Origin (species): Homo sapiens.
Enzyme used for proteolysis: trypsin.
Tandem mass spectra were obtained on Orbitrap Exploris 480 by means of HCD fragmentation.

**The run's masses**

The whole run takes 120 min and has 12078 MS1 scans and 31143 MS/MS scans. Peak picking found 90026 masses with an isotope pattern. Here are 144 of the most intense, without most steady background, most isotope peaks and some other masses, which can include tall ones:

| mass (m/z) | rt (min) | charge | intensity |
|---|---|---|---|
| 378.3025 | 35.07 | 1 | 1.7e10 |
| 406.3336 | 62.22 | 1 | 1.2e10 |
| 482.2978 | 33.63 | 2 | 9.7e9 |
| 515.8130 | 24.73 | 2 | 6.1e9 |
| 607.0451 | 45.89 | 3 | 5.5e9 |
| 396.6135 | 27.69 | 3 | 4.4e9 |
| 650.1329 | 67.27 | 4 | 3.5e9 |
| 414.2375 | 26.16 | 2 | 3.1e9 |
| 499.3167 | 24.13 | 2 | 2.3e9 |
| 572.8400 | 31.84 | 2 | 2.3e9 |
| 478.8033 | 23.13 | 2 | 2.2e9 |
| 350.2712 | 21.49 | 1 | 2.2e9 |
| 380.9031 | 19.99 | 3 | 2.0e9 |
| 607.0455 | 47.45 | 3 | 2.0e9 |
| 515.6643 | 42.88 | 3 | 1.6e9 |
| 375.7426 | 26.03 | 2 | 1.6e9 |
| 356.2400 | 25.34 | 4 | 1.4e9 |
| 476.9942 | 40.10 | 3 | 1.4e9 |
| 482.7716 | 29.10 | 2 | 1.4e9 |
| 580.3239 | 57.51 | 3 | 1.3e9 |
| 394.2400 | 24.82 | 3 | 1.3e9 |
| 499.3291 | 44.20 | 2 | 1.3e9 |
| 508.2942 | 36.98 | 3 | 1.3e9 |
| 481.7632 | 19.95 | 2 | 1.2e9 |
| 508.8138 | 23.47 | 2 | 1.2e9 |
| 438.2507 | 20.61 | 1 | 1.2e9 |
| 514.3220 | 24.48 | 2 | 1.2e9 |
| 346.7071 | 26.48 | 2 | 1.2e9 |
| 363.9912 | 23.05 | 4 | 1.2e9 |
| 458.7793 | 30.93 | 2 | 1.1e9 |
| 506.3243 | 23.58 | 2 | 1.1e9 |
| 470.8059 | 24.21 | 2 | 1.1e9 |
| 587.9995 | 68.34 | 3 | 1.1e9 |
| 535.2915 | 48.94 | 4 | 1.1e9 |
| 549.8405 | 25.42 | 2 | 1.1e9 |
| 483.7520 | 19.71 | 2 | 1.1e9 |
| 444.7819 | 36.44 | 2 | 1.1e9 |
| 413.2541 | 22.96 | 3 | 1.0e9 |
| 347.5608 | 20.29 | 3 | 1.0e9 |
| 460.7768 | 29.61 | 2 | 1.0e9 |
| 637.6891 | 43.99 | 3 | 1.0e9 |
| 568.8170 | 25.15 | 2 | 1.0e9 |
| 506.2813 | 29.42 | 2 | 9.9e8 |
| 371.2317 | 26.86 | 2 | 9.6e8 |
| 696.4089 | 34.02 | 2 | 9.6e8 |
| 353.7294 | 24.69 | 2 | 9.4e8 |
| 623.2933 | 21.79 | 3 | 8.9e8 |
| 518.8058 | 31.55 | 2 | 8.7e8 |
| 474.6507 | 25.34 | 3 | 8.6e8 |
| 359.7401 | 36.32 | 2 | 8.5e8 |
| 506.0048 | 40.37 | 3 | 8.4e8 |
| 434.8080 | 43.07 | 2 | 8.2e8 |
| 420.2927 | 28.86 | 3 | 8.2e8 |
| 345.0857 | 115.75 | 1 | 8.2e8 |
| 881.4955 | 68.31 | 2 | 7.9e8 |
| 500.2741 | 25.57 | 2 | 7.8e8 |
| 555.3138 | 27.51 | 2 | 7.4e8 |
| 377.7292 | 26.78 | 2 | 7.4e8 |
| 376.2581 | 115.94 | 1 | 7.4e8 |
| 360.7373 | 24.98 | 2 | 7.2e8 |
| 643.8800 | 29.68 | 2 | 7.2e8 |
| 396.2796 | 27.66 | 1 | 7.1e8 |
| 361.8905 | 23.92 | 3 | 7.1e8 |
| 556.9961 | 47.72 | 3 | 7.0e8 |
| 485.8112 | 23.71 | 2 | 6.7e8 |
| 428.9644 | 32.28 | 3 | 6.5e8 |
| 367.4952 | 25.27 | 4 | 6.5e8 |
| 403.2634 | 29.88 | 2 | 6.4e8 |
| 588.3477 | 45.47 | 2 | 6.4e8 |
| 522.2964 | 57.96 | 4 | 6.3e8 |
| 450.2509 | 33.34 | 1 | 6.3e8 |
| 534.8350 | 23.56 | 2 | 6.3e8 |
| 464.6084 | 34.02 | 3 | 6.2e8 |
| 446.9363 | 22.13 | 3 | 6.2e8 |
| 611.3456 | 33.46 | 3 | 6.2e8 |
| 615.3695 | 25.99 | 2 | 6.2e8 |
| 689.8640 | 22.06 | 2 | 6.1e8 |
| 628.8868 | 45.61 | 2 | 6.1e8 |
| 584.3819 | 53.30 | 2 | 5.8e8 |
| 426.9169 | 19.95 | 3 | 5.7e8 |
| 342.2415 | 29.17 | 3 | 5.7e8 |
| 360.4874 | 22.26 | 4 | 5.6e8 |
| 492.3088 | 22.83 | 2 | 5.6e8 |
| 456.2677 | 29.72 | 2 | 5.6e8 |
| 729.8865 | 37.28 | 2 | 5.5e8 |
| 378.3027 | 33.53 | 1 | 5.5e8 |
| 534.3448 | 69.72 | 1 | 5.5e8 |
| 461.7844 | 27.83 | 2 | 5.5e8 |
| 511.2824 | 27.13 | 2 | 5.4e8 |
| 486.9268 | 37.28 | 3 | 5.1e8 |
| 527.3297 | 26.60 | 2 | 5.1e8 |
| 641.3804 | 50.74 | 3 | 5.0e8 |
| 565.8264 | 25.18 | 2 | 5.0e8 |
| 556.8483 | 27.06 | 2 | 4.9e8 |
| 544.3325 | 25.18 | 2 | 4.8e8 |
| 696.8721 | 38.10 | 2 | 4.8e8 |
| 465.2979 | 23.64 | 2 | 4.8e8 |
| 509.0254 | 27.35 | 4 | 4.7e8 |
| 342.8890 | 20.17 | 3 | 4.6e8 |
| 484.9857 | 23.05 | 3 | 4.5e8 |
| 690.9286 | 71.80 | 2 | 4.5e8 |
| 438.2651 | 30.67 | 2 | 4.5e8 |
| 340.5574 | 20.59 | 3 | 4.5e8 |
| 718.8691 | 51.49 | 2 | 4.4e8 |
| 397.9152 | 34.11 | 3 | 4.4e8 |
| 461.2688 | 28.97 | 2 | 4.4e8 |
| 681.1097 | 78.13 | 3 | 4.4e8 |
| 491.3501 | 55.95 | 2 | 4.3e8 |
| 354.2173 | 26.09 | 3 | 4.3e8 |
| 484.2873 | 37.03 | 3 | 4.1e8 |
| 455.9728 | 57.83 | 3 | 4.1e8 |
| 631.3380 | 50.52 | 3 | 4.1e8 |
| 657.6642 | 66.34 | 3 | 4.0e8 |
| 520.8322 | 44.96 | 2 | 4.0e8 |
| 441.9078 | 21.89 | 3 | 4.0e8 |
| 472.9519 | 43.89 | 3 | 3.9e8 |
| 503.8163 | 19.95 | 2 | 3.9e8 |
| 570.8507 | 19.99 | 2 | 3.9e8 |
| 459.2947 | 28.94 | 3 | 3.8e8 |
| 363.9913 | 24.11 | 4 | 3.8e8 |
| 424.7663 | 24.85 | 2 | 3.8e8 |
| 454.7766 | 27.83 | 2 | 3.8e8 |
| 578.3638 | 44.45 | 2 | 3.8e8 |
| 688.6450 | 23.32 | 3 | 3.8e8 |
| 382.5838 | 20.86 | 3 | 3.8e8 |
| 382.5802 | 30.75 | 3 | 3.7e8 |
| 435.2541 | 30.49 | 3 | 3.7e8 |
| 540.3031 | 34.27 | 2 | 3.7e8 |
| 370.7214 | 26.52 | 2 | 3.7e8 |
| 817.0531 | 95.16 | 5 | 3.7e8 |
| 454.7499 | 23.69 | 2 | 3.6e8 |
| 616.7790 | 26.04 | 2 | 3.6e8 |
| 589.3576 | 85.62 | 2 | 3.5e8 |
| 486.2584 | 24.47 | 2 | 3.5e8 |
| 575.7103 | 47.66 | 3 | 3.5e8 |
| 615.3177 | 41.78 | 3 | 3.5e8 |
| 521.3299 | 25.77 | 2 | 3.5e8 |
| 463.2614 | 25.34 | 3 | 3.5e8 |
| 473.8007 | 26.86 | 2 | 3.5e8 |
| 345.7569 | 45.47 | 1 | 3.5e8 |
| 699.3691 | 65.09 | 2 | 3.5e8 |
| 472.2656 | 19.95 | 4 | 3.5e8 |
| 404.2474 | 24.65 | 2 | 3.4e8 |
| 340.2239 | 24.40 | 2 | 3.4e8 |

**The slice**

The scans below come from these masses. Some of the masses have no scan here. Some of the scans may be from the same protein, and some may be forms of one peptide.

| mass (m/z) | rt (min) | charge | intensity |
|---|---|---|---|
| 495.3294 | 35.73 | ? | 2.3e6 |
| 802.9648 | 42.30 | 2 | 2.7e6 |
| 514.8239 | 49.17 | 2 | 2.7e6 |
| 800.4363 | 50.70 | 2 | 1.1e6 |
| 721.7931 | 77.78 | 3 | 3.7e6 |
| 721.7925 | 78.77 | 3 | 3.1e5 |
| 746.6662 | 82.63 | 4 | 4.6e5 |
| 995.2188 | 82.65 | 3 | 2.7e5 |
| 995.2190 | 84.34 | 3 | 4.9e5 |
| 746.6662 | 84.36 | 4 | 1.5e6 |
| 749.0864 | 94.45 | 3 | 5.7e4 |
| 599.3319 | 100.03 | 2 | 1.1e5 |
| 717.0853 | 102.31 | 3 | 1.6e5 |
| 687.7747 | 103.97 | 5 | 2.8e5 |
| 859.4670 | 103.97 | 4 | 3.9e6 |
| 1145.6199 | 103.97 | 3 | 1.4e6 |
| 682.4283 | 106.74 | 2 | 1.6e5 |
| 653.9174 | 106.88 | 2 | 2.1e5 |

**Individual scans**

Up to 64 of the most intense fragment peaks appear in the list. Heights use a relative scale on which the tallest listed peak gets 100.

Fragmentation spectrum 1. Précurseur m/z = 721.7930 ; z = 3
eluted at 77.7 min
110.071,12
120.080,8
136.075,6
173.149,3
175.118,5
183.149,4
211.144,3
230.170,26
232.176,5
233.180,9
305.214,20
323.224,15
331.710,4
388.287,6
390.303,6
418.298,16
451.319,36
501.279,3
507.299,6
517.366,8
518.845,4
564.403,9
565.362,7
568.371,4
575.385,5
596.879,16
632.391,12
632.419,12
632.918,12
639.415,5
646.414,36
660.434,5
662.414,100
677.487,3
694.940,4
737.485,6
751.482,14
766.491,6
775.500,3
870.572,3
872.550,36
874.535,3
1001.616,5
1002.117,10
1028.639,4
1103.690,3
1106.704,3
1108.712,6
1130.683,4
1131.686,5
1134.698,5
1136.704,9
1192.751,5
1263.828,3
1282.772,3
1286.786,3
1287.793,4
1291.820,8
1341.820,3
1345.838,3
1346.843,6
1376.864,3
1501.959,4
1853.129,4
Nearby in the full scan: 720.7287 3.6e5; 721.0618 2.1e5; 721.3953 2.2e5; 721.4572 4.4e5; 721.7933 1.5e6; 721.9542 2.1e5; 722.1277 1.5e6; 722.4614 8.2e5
Proposed peptide: no peptide assigned

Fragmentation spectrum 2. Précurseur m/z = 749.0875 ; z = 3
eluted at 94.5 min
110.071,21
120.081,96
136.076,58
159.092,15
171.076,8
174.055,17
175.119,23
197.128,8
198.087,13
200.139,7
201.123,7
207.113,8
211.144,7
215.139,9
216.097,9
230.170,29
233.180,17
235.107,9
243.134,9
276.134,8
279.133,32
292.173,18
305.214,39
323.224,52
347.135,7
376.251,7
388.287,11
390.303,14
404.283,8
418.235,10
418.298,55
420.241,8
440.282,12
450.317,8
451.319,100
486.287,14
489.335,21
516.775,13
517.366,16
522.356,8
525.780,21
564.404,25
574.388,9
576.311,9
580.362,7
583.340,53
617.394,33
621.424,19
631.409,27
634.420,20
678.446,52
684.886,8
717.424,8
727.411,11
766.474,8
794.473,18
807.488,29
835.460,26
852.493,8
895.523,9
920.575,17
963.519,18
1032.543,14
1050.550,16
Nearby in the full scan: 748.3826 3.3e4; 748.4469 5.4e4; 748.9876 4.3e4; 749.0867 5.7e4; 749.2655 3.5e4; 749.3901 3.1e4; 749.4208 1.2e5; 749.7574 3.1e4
Proposed peptide: (tmtpro)-IAQW(diox)QSFQLEGGLK(tmtpro)
Probability correct: 90%
From: Alpha-2-macroglobulin (A2M, P01023)
Peak labels: 451.319 is y1, 564.404 is y2, 621.424 is y3, 678.446 is y4, 807.488 is y5, 920.575 is y6, 418.298 is b1, 489.335 is b2, 617.394 is b3, 835.460 is b4, 963.519 is b5, 1050.550 is b6, 1032.543 is b6-H2O, 390.303 is a1, 198.087 is int QS-H2O, 207.113 is int SF-CO, 215.139 is int LE-CO, 216.097 is int QS, 235.107 is int SF, 243.134 is int LE, 276.134 is int FQ, 347.135 is int QW(diox), 120.081 is immonium F, 159.092 is immonium W, 305.214 is cleaved tag

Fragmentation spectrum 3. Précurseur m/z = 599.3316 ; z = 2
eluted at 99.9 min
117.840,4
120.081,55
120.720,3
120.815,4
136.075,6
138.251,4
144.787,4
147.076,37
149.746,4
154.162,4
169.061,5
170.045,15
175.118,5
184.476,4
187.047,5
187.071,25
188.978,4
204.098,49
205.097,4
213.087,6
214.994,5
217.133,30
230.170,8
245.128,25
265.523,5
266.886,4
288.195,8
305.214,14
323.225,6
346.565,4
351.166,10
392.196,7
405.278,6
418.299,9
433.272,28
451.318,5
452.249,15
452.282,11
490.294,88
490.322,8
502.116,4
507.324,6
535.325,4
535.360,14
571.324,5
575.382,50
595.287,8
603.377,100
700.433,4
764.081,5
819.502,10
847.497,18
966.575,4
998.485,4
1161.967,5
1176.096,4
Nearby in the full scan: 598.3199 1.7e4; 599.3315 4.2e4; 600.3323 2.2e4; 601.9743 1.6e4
Proposed peptide: (tmtpro)-QGIPFFGQ
Probability correct: 99%
From: Alpha-2-macroglobulin (A2M, P01023)
Peak labels: 147.076 is y1, 204.098 is y2, 351.166 is y3, 595.287 is y5, 433.272 is b1, 490.294 is b2, 603.377 is b3, 700.433 is b4, 847.497 is b5, 187.071 is y2-NH3, 405.278 is a1, 575.382 is a3, 819.502 is a5, 205.097 is int FG, 217.133 is int PF-CO, 245.128 is int PF, 392.196 is int PFF, 120.081 is immonium F, 305.214 is cleaved tag

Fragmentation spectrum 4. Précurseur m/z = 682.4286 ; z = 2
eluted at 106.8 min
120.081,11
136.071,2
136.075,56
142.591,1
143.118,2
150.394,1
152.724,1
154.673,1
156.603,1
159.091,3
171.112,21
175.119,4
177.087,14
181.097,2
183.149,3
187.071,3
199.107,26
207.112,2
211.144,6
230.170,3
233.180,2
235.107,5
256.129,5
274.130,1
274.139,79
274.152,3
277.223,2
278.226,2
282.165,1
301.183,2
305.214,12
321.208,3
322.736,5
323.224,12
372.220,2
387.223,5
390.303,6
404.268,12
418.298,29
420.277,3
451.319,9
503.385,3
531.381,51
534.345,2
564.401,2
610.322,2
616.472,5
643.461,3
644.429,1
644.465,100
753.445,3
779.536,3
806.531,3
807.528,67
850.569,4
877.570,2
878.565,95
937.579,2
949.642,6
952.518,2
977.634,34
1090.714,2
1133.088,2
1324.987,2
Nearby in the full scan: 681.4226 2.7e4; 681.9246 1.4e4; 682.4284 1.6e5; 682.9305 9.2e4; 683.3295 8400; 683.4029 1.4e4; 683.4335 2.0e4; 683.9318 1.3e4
Proposed peptide: (tmtpro)-LLIYAVLPTG
Probability correct: 99%
From: Alpha-2-macroglobulin (A2M, P01023)
Peak labels: 177.087 is y2, 274.139 is y3, 387.223 is y4, 418.298 is b1, 531.381 is b2, 644.465 is b3, 807.528 is b4, 878.565 is b5, 977.634 is b6, 1090.714 is b7, 256.129 is y3-H2O, 390.303 is a1, 503.385 is a2, 616.472 is a3, 779.536 is a4, 850.569 is a5, 949.642 is a6, 143.118 is int AV-CO, 171.112 is int AV, 181.097 is int PT-H2O, 183.149 is int LP-CO, 199.107 is int PT, 207.112 is int YA-CO, 211.144 is int LP, 235.107 is int YA, 136.075 is immonium Y, 305.214 is cleaved tag

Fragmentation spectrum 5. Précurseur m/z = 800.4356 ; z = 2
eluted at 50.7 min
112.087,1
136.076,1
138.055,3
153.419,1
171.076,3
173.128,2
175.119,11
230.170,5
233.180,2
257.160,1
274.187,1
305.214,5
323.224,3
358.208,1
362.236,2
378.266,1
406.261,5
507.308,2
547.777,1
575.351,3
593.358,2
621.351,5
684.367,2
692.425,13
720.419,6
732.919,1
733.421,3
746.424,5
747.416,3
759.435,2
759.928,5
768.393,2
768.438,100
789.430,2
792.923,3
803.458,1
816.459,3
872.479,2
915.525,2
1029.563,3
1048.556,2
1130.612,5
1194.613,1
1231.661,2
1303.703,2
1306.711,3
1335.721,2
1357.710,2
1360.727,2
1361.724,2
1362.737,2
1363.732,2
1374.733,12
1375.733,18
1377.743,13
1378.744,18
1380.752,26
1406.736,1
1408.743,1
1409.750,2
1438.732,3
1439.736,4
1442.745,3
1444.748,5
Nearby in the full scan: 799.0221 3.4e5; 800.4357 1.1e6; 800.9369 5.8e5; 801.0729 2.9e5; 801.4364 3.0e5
Proposed peptide: (tmtpro)-TTNVM(ox)GTSLTVR
Probability correct: 90%
From: Alpha-2-macroglobulin (A2M, P01023)
Peak labels: 175.119 is y1, 274.187 is y2, 575.351 is y5, 733.421 is y7, 1194.613 is y11, 406.261 is b1, 507.308 is b2, 621.351 is b3, 720.419 is b4, 257.160 is y2-NH3, 358.208 is y3-NH3, 816.459 is y8-CH4SO, 915.525 is y9-CH4SO, 1029.563 is y10-CH4SO, 1130.612 is y11-CH4SO, 803.458 is b5-CH4SO, 1048.556 is b8-CH4SO, 378.266 is a1, 593.358 is a3, 692.425 is a4, 768.438 is precursor-CH4SO(2+), 112.087 is immonium R-NH3, 305.214 is cleaved tag

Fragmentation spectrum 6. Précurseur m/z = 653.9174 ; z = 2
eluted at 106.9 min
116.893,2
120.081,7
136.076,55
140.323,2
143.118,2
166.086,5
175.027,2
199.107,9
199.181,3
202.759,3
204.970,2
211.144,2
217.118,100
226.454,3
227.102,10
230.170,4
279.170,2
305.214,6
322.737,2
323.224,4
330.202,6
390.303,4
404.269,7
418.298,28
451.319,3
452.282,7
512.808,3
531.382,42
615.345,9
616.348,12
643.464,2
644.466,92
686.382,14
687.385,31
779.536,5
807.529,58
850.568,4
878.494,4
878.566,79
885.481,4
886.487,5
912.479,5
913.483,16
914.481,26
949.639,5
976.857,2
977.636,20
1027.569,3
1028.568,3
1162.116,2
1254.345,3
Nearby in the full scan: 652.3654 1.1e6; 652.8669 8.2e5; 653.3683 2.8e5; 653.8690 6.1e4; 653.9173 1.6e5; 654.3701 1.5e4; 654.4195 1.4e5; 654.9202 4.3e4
Compared with scan 4, this peptide measures about 57.02 Da lighter. Shared peaks include scan 4's b1, b2, b3, b4, b5 and b6. Shifted by that mass: scan 4's y3 to 217.118 (y2 here), y4 to 330.202 (y3 here).
Proposed peptide: (tmtpro)-LLIYAVLPT
Probability correct: 99%
From: Alpha-2-macroglobulin (A2M, P01023)
Peak labels: 217.118 is y2, 330.202 is y3, 418.298 is b1, 531.382 is b2, 644.466 is b3, 807.529 is b4, 878.566 is b5, 977.636 is b6, 199.107 is y2-H2O, 390.303 is a1, 779.536 is a4, 850.568 is a5, 949.639 is a6, 211.144 is int LP, 136.076 is immonium Y, 305.214 is cleaved tag

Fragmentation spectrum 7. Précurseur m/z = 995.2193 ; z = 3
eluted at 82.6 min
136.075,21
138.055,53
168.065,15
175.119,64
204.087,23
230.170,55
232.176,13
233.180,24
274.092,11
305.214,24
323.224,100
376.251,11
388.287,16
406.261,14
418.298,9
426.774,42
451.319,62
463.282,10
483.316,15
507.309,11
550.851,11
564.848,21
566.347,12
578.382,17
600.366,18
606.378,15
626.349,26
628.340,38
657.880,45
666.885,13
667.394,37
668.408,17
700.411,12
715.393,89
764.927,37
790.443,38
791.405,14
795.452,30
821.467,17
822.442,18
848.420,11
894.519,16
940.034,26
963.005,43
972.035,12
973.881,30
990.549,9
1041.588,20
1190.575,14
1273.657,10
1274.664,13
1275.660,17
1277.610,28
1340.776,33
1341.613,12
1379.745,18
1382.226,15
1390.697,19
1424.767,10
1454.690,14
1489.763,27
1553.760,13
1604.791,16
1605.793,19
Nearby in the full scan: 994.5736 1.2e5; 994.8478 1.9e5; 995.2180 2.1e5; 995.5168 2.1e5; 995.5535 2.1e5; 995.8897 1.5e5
Proposed peptide: (tmtpro)-TTVM(ox)VK(tmtpro)N(deam)EDSLVFVQTDK(tmtpro)
Probability correct: 95%
From: Alpha-2-macroglobulin (A2M, P01023)
Peak labels: 451.319 is y1, 566.347 is y2, 667.394 is y3, 795.452 is y4, 894.519 is y5, 1041.588 is y6, 1340.776 is y9, 406.261 is b1, 507.309 is b2, 606.378 is b3, 700.411 is b7(2+), 764.927 is b8(2+), 822.442 is b9(2+), 972.035 is b12(2+), 578.382 is a3, 973.881 is precursor-CH4SO(3+), 305.214 is cleaved tag

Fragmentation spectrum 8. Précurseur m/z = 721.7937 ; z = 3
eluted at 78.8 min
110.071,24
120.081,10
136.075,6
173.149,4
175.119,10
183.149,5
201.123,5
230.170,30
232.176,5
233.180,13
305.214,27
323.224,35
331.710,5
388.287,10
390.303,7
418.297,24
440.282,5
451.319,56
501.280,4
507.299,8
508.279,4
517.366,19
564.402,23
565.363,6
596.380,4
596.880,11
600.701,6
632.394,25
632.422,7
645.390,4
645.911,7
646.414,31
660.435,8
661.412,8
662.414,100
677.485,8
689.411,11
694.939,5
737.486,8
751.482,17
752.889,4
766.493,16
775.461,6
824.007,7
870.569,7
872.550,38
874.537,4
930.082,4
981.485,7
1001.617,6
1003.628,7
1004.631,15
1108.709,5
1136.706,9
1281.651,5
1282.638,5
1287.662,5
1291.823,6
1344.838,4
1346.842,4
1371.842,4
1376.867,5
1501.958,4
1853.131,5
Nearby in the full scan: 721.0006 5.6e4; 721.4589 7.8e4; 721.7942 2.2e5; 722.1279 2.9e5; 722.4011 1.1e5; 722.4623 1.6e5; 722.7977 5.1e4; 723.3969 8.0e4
Proposed peptide: no reliable match

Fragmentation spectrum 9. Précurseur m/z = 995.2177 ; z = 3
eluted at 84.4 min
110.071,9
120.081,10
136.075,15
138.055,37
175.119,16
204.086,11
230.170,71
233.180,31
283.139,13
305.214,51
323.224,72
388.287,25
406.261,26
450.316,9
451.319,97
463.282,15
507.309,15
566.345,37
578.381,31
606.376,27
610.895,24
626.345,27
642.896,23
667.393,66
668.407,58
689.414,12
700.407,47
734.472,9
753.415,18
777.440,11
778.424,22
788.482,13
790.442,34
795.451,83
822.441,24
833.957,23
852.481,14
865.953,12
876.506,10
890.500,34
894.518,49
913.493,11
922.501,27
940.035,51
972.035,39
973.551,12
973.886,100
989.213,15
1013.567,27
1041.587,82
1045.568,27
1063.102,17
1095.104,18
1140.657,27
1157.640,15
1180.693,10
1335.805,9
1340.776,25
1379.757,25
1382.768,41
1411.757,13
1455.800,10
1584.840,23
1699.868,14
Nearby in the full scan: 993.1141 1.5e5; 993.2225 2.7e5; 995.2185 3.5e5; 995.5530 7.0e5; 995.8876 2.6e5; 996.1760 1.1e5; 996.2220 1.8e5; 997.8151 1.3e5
Same precursor as scan 7, but 2 min later. Recurring here: that scan's b12(2+), y1, y2, y3, y4, y5, y6 and y9.
Proposed peptide: (tmtpro)-TTVM(ox)VK(tmtpro)N(deam)EDSLVFVQTDK(tmtpro)
Probability correct: 99%
From: Alpha-2-macroglobulin (A2M, P01023)
Peak labels: 451.319 is y1, 566.345 is y2, 667.393 is y3, 795.451 is y4, 894.518 is y5, 1041.587 is y6, 1140.657 is y7, 1340.776 is y9, 1455.800 is y10, 1584.840 is y11, 1699.868 is y12, 406.261 is b1, 507.309 is b2, 606.376 is b3, 753.415 is b4, 852.481 is b5, 642.896 is b6(2+), 700.407 is b7(2+), 822.441 is b9(2+), 865.953 is b10(2+), 922.501 is b11(2+), 972.035 is b12(2+), 1045.568 is b13(2+), 1095.104 is b14(2+), 777.440 is y4-H2O, 778.424 is y4-NH3, 876.506 is y5-H2O, 689.414 is b4-CH4SO, 788.482 is b5-CH4SO, 1335.805 is b7-CH4SO, 913.493 is b11-H2O(2+), 578.381 is a3, 973.886 is precursor-CH4SO(3+), 989.213 is precursor-H2O(3+), 120.081 is immonium F, 305.214 is cleaved tag

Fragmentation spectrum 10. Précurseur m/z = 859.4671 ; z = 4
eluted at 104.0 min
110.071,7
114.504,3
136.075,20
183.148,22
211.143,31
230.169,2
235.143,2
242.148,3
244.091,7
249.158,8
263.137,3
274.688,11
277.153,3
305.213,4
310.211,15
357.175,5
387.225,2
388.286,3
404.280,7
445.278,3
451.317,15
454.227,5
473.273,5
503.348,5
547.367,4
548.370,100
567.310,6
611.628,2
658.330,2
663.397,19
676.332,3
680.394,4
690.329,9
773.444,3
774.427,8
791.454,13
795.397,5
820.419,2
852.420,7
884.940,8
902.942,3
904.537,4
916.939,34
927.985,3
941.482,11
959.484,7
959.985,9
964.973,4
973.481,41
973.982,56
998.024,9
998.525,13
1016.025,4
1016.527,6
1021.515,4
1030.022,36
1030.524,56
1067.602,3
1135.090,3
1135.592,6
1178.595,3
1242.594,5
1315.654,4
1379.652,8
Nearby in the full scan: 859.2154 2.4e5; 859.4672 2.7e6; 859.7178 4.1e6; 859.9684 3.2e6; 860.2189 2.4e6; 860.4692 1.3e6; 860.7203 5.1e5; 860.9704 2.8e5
Proposed peptide: (tmtpro)-VVSM(ox)DENFHPLNELIPLVYIQDPK(tmtpro)
Probability correct: 99%
From: Alpha-2-macroglobulin (A2M, P01023)
Peak labels: 451.317 is y1, 548.370 is y2, 274.688 is y2(2+), 663.397 is y3, 791.454 is y4, 904.537 is y5, 1067.602 is y6, 404.280 is b1, 503.348 is b2, 1242.594 is b8, 1379.652 is b9, 690.329 is b9(2+), 795.397 is b11(2+), 852.420 is b12(2+), 916.939 is b13(2+), 973.481 is b14(2+), 1030.022 is b15(2+), 1135.090 is b17(2+), 773.444 is y4-H2O, 774.427 is y4-NH3, 387.225 is y4-H2O(2+), 680.394 is y9-NH3(2+), 1178.595 is b8-CH4SO, 1315.654 is b9-CH4SO, 964.973 is b14-NH3(2+), 1021.515 is b15-NH3(2+), 183.148 is int PL-CO, 211.143 is int PL, 235.143 is int VY-CO, 242.148 is int IQ, 244.091 is int EN, 249.158 is int YI-CO, 263.137 is int VY, 277.153 is int YI, 310.211 is int PLV, 357.175 is int LNE, 454.227 is int PLNE, 473.273 is int PLVY, 567.310 is int PLNEL, 110.071 is immonium H, 136.075 is immonium Y, 305.213 is cleaved tag, 973.982 is b14(2+) isotope, 1030.524 is b15(2+) isotope, 1135.592 is b17(2+) isotope

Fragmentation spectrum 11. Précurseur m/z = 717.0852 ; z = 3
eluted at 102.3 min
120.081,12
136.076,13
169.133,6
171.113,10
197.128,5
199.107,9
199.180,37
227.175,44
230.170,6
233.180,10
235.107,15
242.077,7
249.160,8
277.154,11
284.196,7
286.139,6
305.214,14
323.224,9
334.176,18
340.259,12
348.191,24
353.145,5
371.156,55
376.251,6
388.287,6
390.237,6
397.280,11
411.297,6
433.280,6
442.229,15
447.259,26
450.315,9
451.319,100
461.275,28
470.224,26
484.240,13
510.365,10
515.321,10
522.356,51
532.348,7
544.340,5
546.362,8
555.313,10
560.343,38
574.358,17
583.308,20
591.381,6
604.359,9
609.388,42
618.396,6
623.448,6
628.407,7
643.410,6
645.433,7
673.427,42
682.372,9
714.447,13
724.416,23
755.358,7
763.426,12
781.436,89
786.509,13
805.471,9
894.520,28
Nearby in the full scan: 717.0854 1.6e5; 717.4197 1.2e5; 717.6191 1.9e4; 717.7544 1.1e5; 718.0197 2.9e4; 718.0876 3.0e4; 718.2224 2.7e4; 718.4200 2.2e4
Proposed peptide: LLIYAVLPTGDVIGDSAK(tmtpro)
Probability correct: 99%
From: Alpha-2-macroglobulin (A2M, P01023)
Peak labels: 451.319 is y1, 522.356 is y2, 609.388 is y3, 724.416 is y4, 781.436 is y5, 894.520 is y6, 682.372 is y11(2+), 227.175 is b2, 340.259 is b3, 574.358 is b5, 673.427 is b6, 786.509 is b7, 591.381 is y3-H2O, 763.426 is y5-H2O, 199.180 is a2, 546.362 is a5, 645.433 is a6, 171.113 is int AV, 199.107 is int PT, 235.107 is int YA, 249.160 is int IY-CO, 277.154 is int IY, 284.196 is int AVL, 286.139 is int IGD, 334.176 is int YAV, 348.191 is int IYA, 371.156 is int PTGD, 390.237 is int LIY, 447.259 is int IYAV, 461.275 is int LIYA, 470.224 is int PTGDV, 583.308 is int PTGDVI, 136.076 is immonium Y, 305.214 is cleaved tag

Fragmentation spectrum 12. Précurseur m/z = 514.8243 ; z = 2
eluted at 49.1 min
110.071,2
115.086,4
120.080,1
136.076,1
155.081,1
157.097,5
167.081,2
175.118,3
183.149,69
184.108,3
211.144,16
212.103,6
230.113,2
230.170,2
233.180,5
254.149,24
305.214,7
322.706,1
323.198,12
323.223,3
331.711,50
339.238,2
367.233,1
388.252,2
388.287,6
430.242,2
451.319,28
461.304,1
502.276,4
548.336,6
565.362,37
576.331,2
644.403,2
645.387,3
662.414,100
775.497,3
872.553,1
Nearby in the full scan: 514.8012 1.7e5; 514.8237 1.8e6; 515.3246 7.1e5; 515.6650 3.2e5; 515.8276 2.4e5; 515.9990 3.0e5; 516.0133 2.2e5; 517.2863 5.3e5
Proposed peptide: GVPIPNK(tmtpro)
Probability correct: 99%
From: Alpha-2-macroglobulin (A2M, P01023) (or a close relative)
Peak labels: 451.319 is y1, 565.362 is y2, 662.414 is y3, 775.497 is y4, 388.252 is y4(2+), 872.553 is y5, 157.097 is b2, 254.149 is b3, 367.233 is b4, 548.336 is y2-NH3, 644.403 is y3-H2O, 645.387 is y3-NH3, 339.238 is a4, 183.149 is int PI-CO, 184.108 is int PN-CO, 211.144 is int PI, 212.103 is int PN, 305.214 is cleaved tag

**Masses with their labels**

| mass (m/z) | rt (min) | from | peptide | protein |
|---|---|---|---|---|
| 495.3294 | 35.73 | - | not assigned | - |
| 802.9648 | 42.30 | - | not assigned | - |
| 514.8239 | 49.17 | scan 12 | GVPIPNK(tmtpro) | A2M (or a close relative) |
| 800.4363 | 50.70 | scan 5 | (tmtpro)-TTNVM(ox)GTSLTVR | A2M |
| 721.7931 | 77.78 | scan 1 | not assigned | - |
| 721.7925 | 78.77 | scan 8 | not assigned | - |
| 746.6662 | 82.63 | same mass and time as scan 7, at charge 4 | (tmtpro)-TTVM(ox)VK(tmtpro)N(deam)EDSLVFVQTDK(tmtpro) | A2M |
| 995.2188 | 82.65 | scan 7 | (tmtpro)-TTVM(ox)VK(tmtpro)N(deam)EDSLVFVQTDK(tmtpro) | A2M |
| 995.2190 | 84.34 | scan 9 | (tmtpro)-TTVM(ox)VK(tmtpro)N(deam)EDSLVFVQTDK(tmtpro) | A2M |
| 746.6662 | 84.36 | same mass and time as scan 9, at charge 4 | (tmtpro)-TTVM(ox)VK(tmtpro)N(deam)EDSLVFVQTDK(tmtpro) | A2M |
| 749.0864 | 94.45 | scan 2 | (tmtpro)-IAQW(diox)QSFQLEGGLK(tmtpro) | A2M |
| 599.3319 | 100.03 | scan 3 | (tmtpro)-QGIPFFGQ | A2M |
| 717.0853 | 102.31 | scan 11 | LLIYAVLPTGDVIGDSAK(tmtpro) | A2M |
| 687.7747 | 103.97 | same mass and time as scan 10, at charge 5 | (tmtpro)-VVSM(ox)DENFHPLNELIPLVYIQDPK(tmtpro) | A2M |
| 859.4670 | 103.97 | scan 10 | (tmtpro)-VVSM(ox)DENFHPLNELIPLVYIQDPK(tmtpro) | A2M |
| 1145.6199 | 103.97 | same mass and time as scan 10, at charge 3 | (tmtpro)-VVSM(ox)DENFHPLNELIPLVYIQDPK(tmtpro) | A2M |
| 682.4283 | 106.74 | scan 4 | (tmtpro)-LLIYAVLPTG | A2M |
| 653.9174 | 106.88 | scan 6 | (tmtpro)-LLIYAVLPT | A2M |

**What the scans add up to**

- Scans 2, 3, 4, 5, 6, 7, 9, 10, 11 and 12: 9 peptides of Alpha-2-macroglobulin (A2M, P01023). These scans cover residues 118-135, 148-171, 175-188, 361-368, 376-382, 411-422 and 540-557 of its 1474 residues. 1 of the peptides could also come from a close relative.